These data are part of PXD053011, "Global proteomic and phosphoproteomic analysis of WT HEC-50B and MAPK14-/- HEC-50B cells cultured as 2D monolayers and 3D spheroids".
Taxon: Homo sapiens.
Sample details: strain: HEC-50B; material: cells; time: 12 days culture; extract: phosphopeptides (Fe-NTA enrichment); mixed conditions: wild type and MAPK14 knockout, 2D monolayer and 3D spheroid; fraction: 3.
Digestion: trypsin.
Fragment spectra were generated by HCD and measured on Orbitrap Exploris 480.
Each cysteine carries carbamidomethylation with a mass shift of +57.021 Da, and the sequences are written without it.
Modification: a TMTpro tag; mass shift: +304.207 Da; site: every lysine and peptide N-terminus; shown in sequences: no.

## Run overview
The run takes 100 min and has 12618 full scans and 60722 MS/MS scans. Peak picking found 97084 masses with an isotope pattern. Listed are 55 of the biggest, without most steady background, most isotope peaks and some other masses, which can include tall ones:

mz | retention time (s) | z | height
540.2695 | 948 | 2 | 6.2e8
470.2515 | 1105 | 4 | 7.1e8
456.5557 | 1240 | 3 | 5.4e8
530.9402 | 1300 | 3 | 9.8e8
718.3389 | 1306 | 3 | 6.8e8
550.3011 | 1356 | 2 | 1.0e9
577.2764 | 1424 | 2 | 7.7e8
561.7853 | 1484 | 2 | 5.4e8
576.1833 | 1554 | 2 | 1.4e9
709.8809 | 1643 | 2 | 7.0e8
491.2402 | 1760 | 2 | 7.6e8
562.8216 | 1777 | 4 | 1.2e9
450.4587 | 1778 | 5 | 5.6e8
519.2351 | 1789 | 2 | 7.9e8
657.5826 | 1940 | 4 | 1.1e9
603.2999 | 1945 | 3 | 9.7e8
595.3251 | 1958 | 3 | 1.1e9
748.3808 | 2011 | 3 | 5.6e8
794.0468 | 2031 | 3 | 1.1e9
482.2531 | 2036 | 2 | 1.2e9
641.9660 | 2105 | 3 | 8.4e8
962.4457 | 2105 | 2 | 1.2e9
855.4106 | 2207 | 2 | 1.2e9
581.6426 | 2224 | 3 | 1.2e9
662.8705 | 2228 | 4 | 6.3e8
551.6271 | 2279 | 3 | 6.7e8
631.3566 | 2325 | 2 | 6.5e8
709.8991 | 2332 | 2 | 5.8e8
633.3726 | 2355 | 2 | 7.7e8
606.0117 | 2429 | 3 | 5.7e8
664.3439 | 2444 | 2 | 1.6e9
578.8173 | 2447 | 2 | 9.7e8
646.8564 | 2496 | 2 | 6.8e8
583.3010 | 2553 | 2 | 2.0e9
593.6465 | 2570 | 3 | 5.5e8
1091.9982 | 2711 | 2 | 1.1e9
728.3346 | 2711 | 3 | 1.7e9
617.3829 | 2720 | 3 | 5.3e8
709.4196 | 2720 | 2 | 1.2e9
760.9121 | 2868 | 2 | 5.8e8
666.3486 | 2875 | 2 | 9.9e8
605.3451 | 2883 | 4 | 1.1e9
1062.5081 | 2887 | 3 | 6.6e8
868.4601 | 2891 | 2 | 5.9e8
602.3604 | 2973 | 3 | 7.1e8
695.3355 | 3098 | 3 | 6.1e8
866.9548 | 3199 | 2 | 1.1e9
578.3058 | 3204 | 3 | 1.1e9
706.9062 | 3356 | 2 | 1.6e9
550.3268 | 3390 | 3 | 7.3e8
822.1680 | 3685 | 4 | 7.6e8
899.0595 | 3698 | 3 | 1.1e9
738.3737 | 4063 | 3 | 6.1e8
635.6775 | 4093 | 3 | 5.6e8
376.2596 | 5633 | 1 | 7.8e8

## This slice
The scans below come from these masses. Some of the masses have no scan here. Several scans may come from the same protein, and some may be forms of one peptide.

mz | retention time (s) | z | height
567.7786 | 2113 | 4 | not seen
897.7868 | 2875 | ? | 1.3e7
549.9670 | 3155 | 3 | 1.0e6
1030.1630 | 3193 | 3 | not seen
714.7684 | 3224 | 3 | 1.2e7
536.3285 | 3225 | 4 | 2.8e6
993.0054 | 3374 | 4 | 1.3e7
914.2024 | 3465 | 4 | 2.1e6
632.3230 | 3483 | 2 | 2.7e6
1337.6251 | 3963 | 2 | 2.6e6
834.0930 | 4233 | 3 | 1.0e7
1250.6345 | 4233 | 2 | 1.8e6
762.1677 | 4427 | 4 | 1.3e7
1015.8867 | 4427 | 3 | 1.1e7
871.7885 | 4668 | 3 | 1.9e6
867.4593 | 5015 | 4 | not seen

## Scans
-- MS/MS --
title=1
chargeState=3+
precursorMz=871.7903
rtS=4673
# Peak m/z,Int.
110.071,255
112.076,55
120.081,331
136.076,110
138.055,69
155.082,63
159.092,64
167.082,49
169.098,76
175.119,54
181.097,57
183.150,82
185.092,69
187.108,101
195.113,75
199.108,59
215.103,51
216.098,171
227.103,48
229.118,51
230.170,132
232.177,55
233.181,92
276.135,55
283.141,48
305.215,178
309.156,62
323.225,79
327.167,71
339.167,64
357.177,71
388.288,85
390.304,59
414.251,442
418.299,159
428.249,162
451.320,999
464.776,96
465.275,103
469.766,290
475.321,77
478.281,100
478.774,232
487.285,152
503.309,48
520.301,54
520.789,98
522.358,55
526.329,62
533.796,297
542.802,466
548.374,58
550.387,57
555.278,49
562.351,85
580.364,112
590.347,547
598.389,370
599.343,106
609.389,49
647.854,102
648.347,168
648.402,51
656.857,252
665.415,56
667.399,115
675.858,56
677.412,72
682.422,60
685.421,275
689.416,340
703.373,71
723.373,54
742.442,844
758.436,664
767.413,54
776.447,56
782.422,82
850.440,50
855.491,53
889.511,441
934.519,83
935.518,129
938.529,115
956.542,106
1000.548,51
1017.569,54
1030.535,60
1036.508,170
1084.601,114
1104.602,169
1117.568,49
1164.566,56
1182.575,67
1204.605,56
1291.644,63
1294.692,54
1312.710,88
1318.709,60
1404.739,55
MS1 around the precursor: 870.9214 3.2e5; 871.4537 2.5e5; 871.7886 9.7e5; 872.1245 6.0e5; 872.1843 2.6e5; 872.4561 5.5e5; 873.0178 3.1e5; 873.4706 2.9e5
Peak annotations:
  451.320 y(1)
  598.389 y(2)
  685.421 y(3)
  742.442 y(4)
  889.511 y(5)
  1017.569 y(6)
  1104.602 y(7)
  1318.709 y(9)
  418.299 b(1)
  475.321 b(2)
  590.347 b(3)
  689.416 b(4)
  1182.575 b(8)
  1000.548 y(6)-NH3
  758.436 b(5)-H3PO4
  855.491 b(6)-H3PO4
  956.542 b(7)-H3PO4
  1036.508 b(7)-H2O
  1084.601 b(8)-H3PO4
  1164.566 b(8)-H2O
  1312.710 b(10)-H3PO4
  390.304 a(1)
  562.351 a(3)
  169.098 internal VS-H2O
  181.097 internal PT-H2O
  187.108 internal VS
  199.108 internal PT
  215.103 internal DV
  216.098 internal SQ
  229.118 internal ID
  276.135 internal QF
  309.156 internal PTQ-H2O
  327.167 internal PTQ
  357.177 internal QID
  555.278 internal PTQID
  120.081 immonium F
  305.215 cleaved tag
Candidate: LGDVS(+79.97)PTQIDVSQFGSFK, 99%
Protein: Microtubule-associated protein 1B (MAP1B, P46821)

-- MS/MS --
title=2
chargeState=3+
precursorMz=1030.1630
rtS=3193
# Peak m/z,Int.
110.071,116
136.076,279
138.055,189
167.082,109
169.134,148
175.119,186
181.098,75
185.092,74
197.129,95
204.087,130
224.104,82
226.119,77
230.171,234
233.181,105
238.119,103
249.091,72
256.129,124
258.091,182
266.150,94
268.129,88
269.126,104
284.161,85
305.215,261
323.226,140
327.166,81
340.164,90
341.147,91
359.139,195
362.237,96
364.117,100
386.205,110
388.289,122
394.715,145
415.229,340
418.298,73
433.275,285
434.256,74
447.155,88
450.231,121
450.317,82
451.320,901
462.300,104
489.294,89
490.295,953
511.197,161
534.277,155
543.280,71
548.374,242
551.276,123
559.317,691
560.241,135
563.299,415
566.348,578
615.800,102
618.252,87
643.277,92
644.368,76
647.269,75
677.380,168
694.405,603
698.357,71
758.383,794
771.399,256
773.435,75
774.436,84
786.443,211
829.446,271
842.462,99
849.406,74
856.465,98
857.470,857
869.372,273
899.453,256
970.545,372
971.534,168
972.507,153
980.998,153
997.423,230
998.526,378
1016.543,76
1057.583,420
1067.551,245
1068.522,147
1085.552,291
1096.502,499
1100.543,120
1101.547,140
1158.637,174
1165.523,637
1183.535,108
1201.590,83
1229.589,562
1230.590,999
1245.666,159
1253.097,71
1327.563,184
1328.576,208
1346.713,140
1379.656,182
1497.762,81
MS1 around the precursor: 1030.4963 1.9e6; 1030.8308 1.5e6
Peak annotations:
  451.320 y(1)
  566.348 y(2)
  694.405 y(3)
  857.470 y(4)
  970.545 y(5)
  1057.583 y(6)
  1158.637 y(7)
  1245.666 y(8)
  1346.713 y(9)
  433.275 b(1)
  490.295 b(2)
  869.372 b(5)
  997.423 b(6)
  1096.502 b(7)
  1183.535 b(8)
  1379.656 b(10)
  677.380 y(3)-NH3
  1101.547 y(17)-H2O^2
  559.317 b(3)-H3PO4
  771.399 b(5)-H3PO4
  899.453 b(6)-H3PO4
  998.526 b(7)-H3PO4
  1085.552 b(8)-H3PO4
  1165.523 b(8)-H2O
  1497.762 b(12)-H3PO4
  462.300 a(2)
  167.082 internal SP-H2O
  169.134 internal PV-CO
  185.092 internal SP
  197.129 internal PV
  249.091 internal M(+15.99)T
  266.150 internal VSP-H2O
  284.161 internal VSP
  341.147 internal PDQ
  364.117 internal SEM(+15.99)
  560.241 internal PVSEM(+15.99)
  136.076 immonium Y
  305.215 cleaved tag
Candidate: QGS(+79.97)PDQVSPVSEM(+15.99)TSTSLYQDK, 99%
Protein: Microtubule-associated protein 1B (MAP1B, P46821)

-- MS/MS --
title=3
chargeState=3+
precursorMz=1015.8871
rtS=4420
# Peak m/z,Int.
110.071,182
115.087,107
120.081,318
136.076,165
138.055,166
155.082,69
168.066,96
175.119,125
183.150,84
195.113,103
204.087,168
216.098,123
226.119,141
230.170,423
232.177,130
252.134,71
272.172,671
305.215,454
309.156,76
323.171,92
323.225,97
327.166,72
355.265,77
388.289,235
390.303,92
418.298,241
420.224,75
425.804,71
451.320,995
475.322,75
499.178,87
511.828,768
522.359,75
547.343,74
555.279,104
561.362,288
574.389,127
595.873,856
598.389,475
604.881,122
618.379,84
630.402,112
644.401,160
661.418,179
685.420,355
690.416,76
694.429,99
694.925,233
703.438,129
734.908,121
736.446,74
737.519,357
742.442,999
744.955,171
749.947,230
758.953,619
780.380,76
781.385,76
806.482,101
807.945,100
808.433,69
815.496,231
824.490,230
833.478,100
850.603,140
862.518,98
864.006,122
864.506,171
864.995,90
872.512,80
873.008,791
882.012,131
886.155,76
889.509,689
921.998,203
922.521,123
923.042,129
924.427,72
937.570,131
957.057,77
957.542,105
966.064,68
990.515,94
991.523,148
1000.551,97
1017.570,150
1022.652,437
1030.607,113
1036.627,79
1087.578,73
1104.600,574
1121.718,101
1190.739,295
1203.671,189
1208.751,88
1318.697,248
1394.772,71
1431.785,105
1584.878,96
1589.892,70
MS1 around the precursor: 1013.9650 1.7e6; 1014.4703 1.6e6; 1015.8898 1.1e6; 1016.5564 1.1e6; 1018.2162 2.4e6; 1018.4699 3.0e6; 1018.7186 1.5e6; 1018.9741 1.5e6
Compared with scan 1, the neutral mass is about 432.29 Da heavier. The peaks in common include that scan's y(1), y(2), y(3), y(4), y(5), y(6), y(7) and y(9). Shifted by that mass: that scan's b(1) to 850.603 (b(2) here), b(3) to 1022.652 (b(4) here), b(4) to 1121.718 (b(5) here).
Peak annotations:
  451.320 y(1)
  598.389 y(2)
  685.420 y(3)
  742.442 y(4)
  889.509 y(5)
  1017.570 y(6)
  1104.600 y(7)
  1203.671 y(8)
  1318.697 y(9)
  1431.785 y(10)
  737.519 b(1)
  850.603 b(2)
  425.804 b(2)^2
  1022.652 b(4)
  511.828 b(4)^2
  1121.718 b(5)
  561.362 b(5)^2
  807.945 b(9)^2
  921.998 b(11)^2
  1000.551 y(6)-NH3
  1087.578 y(7)-NH3
  1190.739 b(6)-H3PO4
  595.873 b(6)-H3PO4^2
  644.401 b(7)-H3PO4^2
  694.925 b(8)-H3PO4^2
  734.908 b(8)-H2O^2
  758.953 b(9)-H3PO4^2
  815.496 b(10)-H3PO4^2
  873.008 b(11)-H3PO4^2
  966.064 b(13)-H3PO4^2
  216.098 internal SQ
  309.156 internal PTQ-H2O
  327.166 internal PTQ
  555.279 internal PTQID
  120.081 immonium F
  305.215 cleaved tag
Candidate: KLGDVS(+79.97)PTQIDVSQFGSFK, 95%
Protein: Microtubule-associated protein 1B (MAP1B, P46821)

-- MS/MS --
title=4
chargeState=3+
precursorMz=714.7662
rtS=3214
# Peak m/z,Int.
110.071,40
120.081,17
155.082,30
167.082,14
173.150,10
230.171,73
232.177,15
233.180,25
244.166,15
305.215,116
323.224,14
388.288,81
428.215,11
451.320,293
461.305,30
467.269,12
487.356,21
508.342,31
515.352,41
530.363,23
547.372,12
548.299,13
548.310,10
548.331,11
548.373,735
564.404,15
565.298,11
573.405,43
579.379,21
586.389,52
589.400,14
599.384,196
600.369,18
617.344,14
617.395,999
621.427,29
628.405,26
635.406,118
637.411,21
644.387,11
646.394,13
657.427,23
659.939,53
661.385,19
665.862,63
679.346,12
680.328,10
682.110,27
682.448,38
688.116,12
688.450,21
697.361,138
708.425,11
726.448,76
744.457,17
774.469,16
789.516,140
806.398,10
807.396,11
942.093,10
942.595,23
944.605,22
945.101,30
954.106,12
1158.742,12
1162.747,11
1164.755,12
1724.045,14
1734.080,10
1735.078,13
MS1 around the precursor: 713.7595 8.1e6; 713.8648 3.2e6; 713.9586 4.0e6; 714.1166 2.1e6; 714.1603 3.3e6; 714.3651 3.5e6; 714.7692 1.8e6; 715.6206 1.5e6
Peak annotations:
  451.320 y(1)
  564.404 y(2)
  621.427 y(3)
  789.516 y(5)
  659.939 y(7)^2
  515.352 b(2)
  586.389 b(3)
  657.427 b(4)
  726.448 b(5)-H3PO4
  628.405 b(7)-H3PO4^2
  487.356 a(2)
  682.110 precursor-H3PO4^3
  305.215 cleaved tag
  682.448 precursor-H3PO4^3 13C
Candidate: PLAAS(+79.97)PKPAGLK, 99%
Protein: Microtubule-associated protein 1B (MAP1B, P46821)

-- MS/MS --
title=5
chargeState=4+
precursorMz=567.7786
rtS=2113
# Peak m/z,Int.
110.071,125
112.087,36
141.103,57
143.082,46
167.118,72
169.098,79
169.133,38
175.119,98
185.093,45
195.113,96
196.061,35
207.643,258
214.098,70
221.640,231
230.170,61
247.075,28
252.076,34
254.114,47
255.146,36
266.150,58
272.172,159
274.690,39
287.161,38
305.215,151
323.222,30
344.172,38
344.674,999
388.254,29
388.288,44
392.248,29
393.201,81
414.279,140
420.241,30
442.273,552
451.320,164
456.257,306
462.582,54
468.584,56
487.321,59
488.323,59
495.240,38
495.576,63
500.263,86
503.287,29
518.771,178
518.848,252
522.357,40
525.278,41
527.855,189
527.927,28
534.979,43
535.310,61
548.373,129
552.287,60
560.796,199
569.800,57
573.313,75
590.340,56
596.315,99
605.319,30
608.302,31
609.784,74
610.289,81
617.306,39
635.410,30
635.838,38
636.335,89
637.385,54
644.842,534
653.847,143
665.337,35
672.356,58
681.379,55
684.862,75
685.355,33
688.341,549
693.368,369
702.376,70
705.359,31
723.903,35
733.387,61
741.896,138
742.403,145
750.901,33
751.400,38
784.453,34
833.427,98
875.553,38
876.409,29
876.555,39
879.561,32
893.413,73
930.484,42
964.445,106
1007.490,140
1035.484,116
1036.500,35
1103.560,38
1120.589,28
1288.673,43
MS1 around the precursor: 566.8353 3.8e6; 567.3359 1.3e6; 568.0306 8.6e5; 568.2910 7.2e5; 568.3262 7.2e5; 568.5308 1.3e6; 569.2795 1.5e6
Peak annotations:
  175.119 y(1)
  272.172 y(2)
  456.257 y(4)
  609.784 y(10)^2
  495.240 y(13)^3
  442.273 b(1)
  221.640 b(1)^2
  573.313 b(2)
  287.161 b(2)^2
  688.341 b(3)
  344.674 b(3)^2
  393.201 b(4)^2
  255.146 y(2)-NH3
  525.278 y(5)-H3PO4
  681.379 y(6)-H3PO4
  1120.589 y(10)-H3PO4
  560.796 y(10)-H3PO4^2
  596.315 y(11)-H3PO4^2
  1288.673 y(12)-H3PO4
  644.842 y(12)-H3PO4^2
  693.368 y(13)-H3PO4^2
  741.896 y(14)-H3PO4^2
  414.279 a(1)
  141.103 internal PA-CO
  167.118 internal PP-CO
  169.098 internal PA
  185.093 internal PS
  195.113 internal PP
  247.075 internal MD
  266.150 internal PPA
  608.302 internal PAPVQD
  110.071 immonium H
  112.087 immonium R-NH3
  305.215 cleaved tag
  495.576 y(13)^3 13C
  610.289 y(10)^2 13C
  742.403 y(14)-H3PO4^2 13C
Candidate: HMDPPPAPVQDRS(+79.97)PSPR, 95%
Protein: Microtubule-associated protein 1B (MAP1B, P46821)

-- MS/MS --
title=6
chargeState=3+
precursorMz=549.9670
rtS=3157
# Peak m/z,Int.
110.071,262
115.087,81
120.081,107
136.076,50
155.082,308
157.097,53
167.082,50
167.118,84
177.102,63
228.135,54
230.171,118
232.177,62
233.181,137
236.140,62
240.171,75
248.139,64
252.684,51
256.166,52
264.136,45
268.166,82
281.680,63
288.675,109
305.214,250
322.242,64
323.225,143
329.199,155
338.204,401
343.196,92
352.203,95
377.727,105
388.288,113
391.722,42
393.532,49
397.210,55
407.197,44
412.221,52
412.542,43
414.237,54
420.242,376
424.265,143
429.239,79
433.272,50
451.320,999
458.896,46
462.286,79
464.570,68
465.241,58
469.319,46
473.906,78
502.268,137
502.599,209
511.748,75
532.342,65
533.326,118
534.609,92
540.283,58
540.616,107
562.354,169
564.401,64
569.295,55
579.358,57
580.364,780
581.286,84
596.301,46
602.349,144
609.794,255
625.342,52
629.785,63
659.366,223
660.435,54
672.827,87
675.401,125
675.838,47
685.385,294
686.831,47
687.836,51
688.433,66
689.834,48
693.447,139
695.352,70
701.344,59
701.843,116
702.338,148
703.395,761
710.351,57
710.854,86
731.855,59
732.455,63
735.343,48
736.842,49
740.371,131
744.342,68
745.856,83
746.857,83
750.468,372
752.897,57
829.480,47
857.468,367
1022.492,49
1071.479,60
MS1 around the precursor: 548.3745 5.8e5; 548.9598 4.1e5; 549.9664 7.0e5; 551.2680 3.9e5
Peak annotations:
  451.320 y(1)
  580.364 y(2)
  693.447 y(3)
  750.468 y(4)
  424.265 y(5)^2
  420.242 b(1)
  533.326 b(2)
  562.354 y(2)-H2O
  281.680 y(2)-H2O^2
  732.455 y(4)-H2O
  602.349 b(3)-H3PO4
  703.395 b(4)-H3PO4
  857.468 b(6)-H3PO4
  268.166 internal PGL
  397.210 internal PGLE
  305.214 cleaved tag
Candidate: DLS(+79.97)TPGLEK, 85%; else DLST(+79.97)PGLEK, 15%
Positional isomers that this scan does not fully resolve.
Protein: Microtubule-associated protein 1B (MAP1B, P46821)

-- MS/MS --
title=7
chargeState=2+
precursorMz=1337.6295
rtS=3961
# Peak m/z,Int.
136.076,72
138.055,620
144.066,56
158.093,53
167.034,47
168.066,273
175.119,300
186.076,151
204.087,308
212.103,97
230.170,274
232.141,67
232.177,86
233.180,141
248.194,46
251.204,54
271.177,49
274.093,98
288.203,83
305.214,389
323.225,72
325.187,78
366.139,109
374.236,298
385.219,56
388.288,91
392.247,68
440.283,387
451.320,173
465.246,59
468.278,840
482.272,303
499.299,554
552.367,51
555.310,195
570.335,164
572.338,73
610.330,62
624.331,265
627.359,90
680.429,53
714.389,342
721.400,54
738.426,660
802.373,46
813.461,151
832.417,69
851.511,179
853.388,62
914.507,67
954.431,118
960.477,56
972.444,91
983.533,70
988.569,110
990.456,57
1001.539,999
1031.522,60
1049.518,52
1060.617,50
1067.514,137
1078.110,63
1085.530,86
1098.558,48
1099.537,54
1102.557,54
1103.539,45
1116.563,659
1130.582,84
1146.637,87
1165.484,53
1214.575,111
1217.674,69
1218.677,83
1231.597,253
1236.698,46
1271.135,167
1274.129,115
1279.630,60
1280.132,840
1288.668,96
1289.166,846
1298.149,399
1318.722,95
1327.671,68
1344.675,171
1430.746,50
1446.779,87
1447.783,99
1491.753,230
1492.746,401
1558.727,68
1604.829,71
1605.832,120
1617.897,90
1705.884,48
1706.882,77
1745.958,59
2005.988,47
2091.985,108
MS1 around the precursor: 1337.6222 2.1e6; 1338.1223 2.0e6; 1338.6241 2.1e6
Peak annotations:
  175.119 y(1)
  288.203 y(2)
  499.299 y(4)
  627.359 y(5)
  714.389 y(6)
  813.461 y(7)
  914.507 y(8)
  1001.539 y(9)
  1116.563 y(10)
  1231.597 y(11)
  1344.675 y(12)
  1491.753 y(13)
  1604.829 y(14)
  1705.884 y(15)
  468.278 b(1)
  555.310 b(2)
  802.373 b(4)
  158.093 y(1)-NH3
  271.177 y(2)-NH3
  385.219 y(3)-NH3
  482.272 y(4)-NH3
  610.330 y(5)-NH3
  983.533 y(9)-H2O
  1098.558 y(10)-H2O
  1099.537 y(10)-NH3
  1214.575 y(11)-NH3
  624.331 b(3)-H2O
  972.444 b(6)-H3PO4
  1085.530 b(7)-H3PO4
  1165.484 b(7)-H2O
  440.283 a(1)
  212.103 internal PN
  325.187 internal PNL
  136.076 immonium Y
  305.214 cleaved tag
  1492.746 y(13) 13C
  1605.832 y(14) 13C
  1706.882 y(15) 13C
Candidate: YSSCS(+79.97)TIFLDDSTVSQPNLR, 85%; else YSS(+79.97)CSTIFLDDSTVSQPNLR, 10%
Positional isomers that this scan does not fully resolve.
Protein: Cyclin-Y-like protein 1 (CCNYL1, Q8N7R7)

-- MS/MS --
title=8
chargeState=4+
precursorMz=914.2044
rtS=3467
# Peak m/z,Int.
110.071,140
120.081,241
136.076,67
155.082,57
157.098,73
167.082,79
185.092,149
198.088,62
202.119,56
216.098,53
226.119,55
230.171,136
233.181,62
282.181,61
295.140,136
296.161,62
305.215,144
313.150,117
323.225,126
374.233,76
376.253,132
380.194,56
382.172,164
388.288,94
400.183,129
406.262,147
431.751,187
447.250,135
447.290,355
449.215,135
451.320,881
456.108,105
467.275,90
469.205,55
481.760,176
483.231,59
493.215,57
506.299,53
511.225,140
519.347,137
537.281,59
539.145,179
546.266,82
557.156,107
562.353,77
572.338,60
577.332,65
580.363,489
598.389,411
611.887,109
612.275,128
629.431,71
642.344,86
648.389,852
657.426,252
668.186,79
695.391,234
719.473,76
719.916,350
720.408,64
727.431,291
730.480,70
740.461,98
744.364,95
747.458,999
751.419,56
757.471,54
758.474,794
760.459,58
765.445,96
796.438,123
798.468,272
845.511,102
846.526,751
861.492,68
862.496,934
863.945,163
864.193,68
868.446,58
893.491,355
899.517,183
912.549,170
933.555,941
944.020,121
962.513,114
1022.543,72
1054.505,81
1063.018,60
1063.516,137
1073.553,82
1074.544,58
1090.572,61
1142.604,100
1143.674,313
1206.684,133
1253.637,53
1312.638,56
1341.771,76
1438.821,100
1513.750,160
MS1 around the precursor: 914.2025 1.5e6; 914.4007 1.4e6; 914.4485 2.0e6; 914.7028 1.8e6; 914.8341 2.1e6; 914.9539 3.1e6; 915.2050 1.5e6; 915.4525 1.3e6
Peak annotations:
  451.320 y(1)
  580.363 y(2)
  695.391 y(3)
  796.438 y(4)
  893.491 y(5)
  447.250 y(5)^2
  406.262 b(1)
  519.347 b(2)
  648.389 b(3)
  747.458 b(4)
  846.526 b(5)
  933.555 b(6)
  562.353 y(2)-H2O
  962.513 y(6)-H3PO4
  481.760 y(6)-H3PO4^2
  1090.572 y(7)-H3PO4
  1253.637 y(8)-H3PO4
  1513.750 y(10)-H3PO4
  1063.018 y(17)-H3PO4^2
  198.088 internal GSA-H2O
  216.098 internal GSA
  295.140 internal PSQ-H2O
  313.150 internal PSQ
  400.183 internal SPSQ
  110.071 immonium H
  136.076 immonium Y
  305.215 cleaved tag
  1063.516 y(17)-H3PO4^2 13C
Candidate: TLEVVSPSQSVTGSAGHTPYYQS(+79.97)PTDEK, 99%
Protein: Microtubule-associated protein 1B (MAP1B, P46821)

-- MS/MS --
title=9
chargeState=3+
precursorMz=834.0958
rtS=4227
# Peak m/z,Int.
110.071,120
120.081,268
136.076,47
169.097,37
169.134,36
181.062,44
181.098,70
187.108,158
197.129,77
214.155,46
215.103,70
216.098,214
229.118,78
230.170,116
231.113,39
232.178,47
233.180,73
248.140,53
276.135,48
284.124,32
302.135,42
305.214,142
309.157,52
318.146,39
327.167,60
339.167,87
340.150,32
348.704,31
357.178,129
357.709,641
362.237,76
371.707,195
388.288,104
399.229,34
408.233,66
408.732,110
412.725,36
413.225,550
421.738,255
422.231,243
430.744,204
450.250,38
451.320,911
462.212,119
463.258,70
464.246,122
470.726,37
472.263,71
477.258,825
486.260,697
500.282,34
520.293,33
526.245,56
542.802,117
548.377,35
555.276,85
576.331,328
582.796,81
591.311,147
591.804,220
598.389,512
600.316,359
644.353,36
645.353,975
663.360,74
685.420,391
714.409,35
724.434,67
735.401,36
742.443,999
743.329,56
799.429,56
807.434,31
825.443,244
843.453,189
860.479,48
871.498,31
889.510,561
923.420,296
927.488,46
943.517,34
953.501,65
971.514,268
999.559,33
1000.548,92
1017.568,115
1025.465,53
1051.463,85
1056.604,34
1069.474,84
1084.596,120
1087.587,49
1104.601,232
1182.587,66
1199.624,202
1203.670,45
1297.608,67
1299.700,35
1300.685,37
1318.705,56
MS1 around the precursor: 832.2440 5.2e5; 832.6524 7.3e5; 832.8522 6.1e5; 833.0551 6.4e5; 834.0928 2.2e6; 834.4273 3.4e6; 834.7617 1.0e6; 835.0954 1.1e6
Relative to scan 1, the neutral mass is about 113.08 Da lighter. Recurring here: scan 1's y(1), y(2), y(3), y(4), y(5), y(6), y(7) and y(9). Moved by the same mass: scan 1's b(2) to 362.237 (b(1) here), b(3) to 477.258 (b(2) here), b(4) to 576.331 (b(3) here).
Peak annotations:
  451.320 y(1)
  598.389 y(2)
  685.420 y(3)
  742.443 y(4)
  889.510 y(5)
  1017.568 y(6)
  1104.601 y(7)
  1203.670 y(8)
  1318.705 y(9)
  362.237 b(1)
  477.258 b(2)
  576.331 b(3)
  743.329 b(4)
  1297.608 b(9)
  724.434 y(4)-H2O
  871.498 y(5)-H2O
  999.559 y(6)-H2O
  1000.548 y(6)-NH3
  500.282 y(6)-H2O^2
  1300.685 y(9)-H2O
  645.353 b(4)-H3PO4
  843.453 b(6)-H3PO4
  923.420 b(6)-H2O
  971.514 b(7)-H3PO4
  1084.596 b(8)-H3PO4
  1199.624 b(9)-H3PO4
  169.097 internal VS-H2O
  187.108 internal VS
  215.103 internal DV
  216.098 internal SQ
  229.118 internal ID
  248.140 internal QF-CO
  276.135 internal QF
  284.124 internal DVS-H2O
  302.135 internal DVS
  309.157 internal PTQ-H2O
  327.167 internal PTQ
  357.178 internal QID
  555.276 internal PTQID
  120.081 immonium F
  305.214 cleaved tag
Candidate: GDVS(+79.97)PTQIDVSQFGSFK, 99%
Protein: Microtubule-associated protein 1B (MAP1B, P46821)

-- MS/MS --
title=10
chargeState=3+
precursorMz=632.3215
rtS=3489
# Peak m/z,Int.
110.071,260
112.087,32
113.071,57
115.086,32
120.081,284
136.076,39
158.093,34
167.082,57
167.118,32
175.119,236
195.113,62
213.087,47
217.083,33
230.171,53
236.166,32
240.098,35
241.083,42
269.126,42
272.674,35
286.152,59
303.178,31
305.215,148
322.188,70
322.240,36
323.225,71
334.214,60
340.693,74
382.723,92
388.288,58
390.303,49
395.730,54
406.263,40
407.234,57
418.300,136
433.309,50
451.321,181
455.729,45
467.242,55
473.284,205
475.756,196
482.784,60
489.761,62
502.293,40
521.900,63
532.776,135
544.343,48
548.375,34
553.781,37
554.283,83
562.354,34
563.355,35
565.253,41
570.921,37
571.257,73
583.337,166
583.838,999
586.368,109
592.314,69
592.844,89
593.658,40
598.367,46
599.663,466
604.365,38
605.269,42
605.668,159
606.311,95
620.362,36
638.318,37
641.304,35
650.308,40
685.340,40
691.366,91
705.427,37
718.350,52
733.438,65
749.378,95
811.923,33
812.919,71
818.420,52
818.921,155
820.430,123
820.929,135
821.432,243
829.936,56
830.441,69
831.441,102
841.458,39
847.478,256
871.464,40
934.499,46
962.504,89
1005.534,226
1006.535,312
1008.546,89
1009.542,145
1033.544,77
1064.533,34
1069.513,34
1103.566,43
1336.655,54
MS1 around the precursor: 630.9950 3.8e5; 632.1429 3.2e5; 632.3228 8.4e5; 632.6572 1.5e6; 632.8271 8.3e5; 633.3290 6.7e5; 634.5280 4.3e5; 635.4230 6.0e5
Peak annotations:
  175.119 y(1)
  303.178 y(2)
  473.284 y(4)
  586.368 y(5)
  733.438 y(6)
  847.478 y(7)
  962.504 y(8)
  1033.544 y(9)
  158.093 y(1)-NH3
  286.152 y(2)-NH3
  1336.655 y(12)-H3PO4
  382.723 b(4)-H3PO4^2
  475.756 b(6)-H3PO4^2
  532.776 b(7)-H3PO4^2
  606.311 b(8)-H3PO4^2
  691.366 b(10)-H3PO4^2
  599.663 precursor-H3PO4^3
  112.087 immonium R-NH3
  120.081 immonium F
  305.215 cleaved tag
Candidate: RSFS(+79.97)ADNFIGIQR, 75%; else RS(+79.97)FSADNFIGIQR, 20%
Positional isomers that this scan does not fully resolve.
Protein: Cyclin-Y-like protein 1 (CCNYL1, Q8N7R7)

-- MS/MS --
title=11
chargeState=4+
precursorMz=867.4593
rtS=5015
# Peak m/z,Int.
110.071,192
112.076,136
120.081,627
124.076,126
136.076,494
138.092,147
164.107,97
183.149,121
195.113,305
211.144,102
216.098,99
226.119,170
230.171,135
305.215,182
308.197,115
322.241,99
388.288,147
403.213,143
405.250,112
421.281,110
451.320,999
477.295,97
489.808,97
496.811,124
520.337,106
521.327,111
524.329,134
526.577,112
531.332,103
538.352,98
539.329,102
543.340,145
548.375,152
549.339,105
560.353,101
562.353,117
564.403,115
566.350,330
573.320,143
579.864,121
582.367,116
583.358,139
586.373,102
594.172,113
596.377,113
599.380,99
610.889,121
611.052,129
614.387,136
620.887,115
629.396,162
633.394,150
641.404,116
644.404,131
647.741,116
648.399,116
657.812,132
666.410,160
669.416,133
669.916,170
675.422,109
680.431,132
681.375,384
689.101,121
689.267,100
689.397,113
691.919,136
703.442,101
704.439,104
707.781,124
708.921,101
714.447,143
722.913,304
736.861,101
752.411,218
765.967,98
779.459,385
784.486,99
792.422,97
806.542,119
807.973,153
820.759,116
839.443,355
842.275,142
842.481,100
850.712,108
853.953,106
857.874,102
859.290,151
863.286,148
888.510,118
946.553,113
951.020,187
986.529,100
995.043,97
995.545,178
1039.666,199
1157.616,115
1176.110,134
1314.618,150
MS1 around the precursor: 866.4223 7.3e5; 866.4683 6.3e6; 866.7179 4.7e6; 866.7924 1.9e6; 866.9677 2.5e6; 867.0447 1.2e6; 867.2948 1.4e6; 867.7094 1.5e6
Peak annotations:
  451.320 y(1)
  566.350 y(2)
  681.375 y(3)
  752.411 y(4)
  839.443 y(5)
  722.913 b(10)^2
  779.459 b(11)^2
  807.973 b(12)^2
  995.043 b(16)^2
  1039.666 b(7)-H3PO4
  520.337 b(7)-H3PO4^2
  842.481 b(13)-H2O^2
  951.020 b(15)-NH3^2
  986.529 b(16)-NH3^2
  1176.110 b(19)-NH3^2
  308.197 internal PPL
  421.281 internal PPLI
  120.081 immonium F
  136.076 immonium Y
  305.215 cleaved tag
  995.545 b(16)^2 13C
Candidate: VLS(+79.97)PLRSPPLIGSESAYESFLSADDK, 70%; else VLSPLRS(+79.97)PPLIGSESAYESFLSADDK, 20%
Positional isomers that this scan does not fully resolve.
Protein: Microtubule-associated protein 1B (MAP1B, P46821)

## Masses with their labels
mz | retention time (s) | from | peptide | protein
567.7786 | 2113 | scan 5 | HMDPPPAPVQDRS(+79.97)PSPR | MAP1B
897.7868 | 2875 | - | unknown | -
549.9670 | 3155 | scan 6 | DLS(+79.97)TPGLEK (site uncertain) | MAP1B
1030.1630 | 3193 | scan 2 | QGS(+79.97)PDQVSPVSEM(+15.99)TSTSLYQDK | MAP1B
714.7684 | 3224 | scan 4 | PLAAS(+79.97)PKPAGLK | MAP1B
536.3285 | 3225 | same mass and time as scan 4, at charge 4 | PLAAS(+79.97)PKPAGLK | MAP1B
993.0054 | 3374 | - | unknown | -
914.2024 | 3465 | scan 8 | TLEVVSPSQSVTGSAGHTPYYQS(+79.97)PTDEK | MAP1B
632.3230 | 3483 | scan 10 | RSFS(+79.97)ADNFIGIQR (site uncertain) | CCNYL1
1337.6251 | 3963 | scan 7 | YSSCS(+79.97)TIFLDDSTVSQPNLR (site uncertain) | CCNYL1
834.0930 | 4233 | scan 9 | GDVS(+79.97)PTQIDVSQFGSFK | MAP1B
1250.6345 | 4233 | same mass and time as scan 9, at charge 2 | GDVS(+79.97)PTQIDVSQFGSFK | MAP1B
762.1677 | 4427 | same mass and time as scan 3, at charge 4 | KLGDVS(+79.97)PTQIDVSQFGSFK | MAP1B
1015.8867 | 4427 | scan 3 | KLGDVS(+79.97)PTQIDVSQFGSFK | MAP1B
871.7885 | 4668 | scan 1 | LGDVS(+79.97)PTQIDVSQFGSFK | MAP1B
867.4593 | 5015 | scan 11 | VLS(+79.97)PLRSPPLIGSESAYESFLSADDK (site uncertain) | MAP1B

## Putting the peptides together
- Scans 1, 2, 3, 4, 5, 6, 8, 9 and 11: 9 peptides of Microtubule-associated protein 1B (MAP1B, P46821). These scans cover residues 1317-1344, 1394-1419, 1436-1457, 1496-1514, 1850-1858, 2197-2213 and 2267-2278 of its 2468 residues.
- Scans 7 and 10: 2 peptides of Cyclin-Y-like protein 1 (CCNYL1, Q8N7R7). These scans cover residues 120-139 and 341-353 of its 359 residues.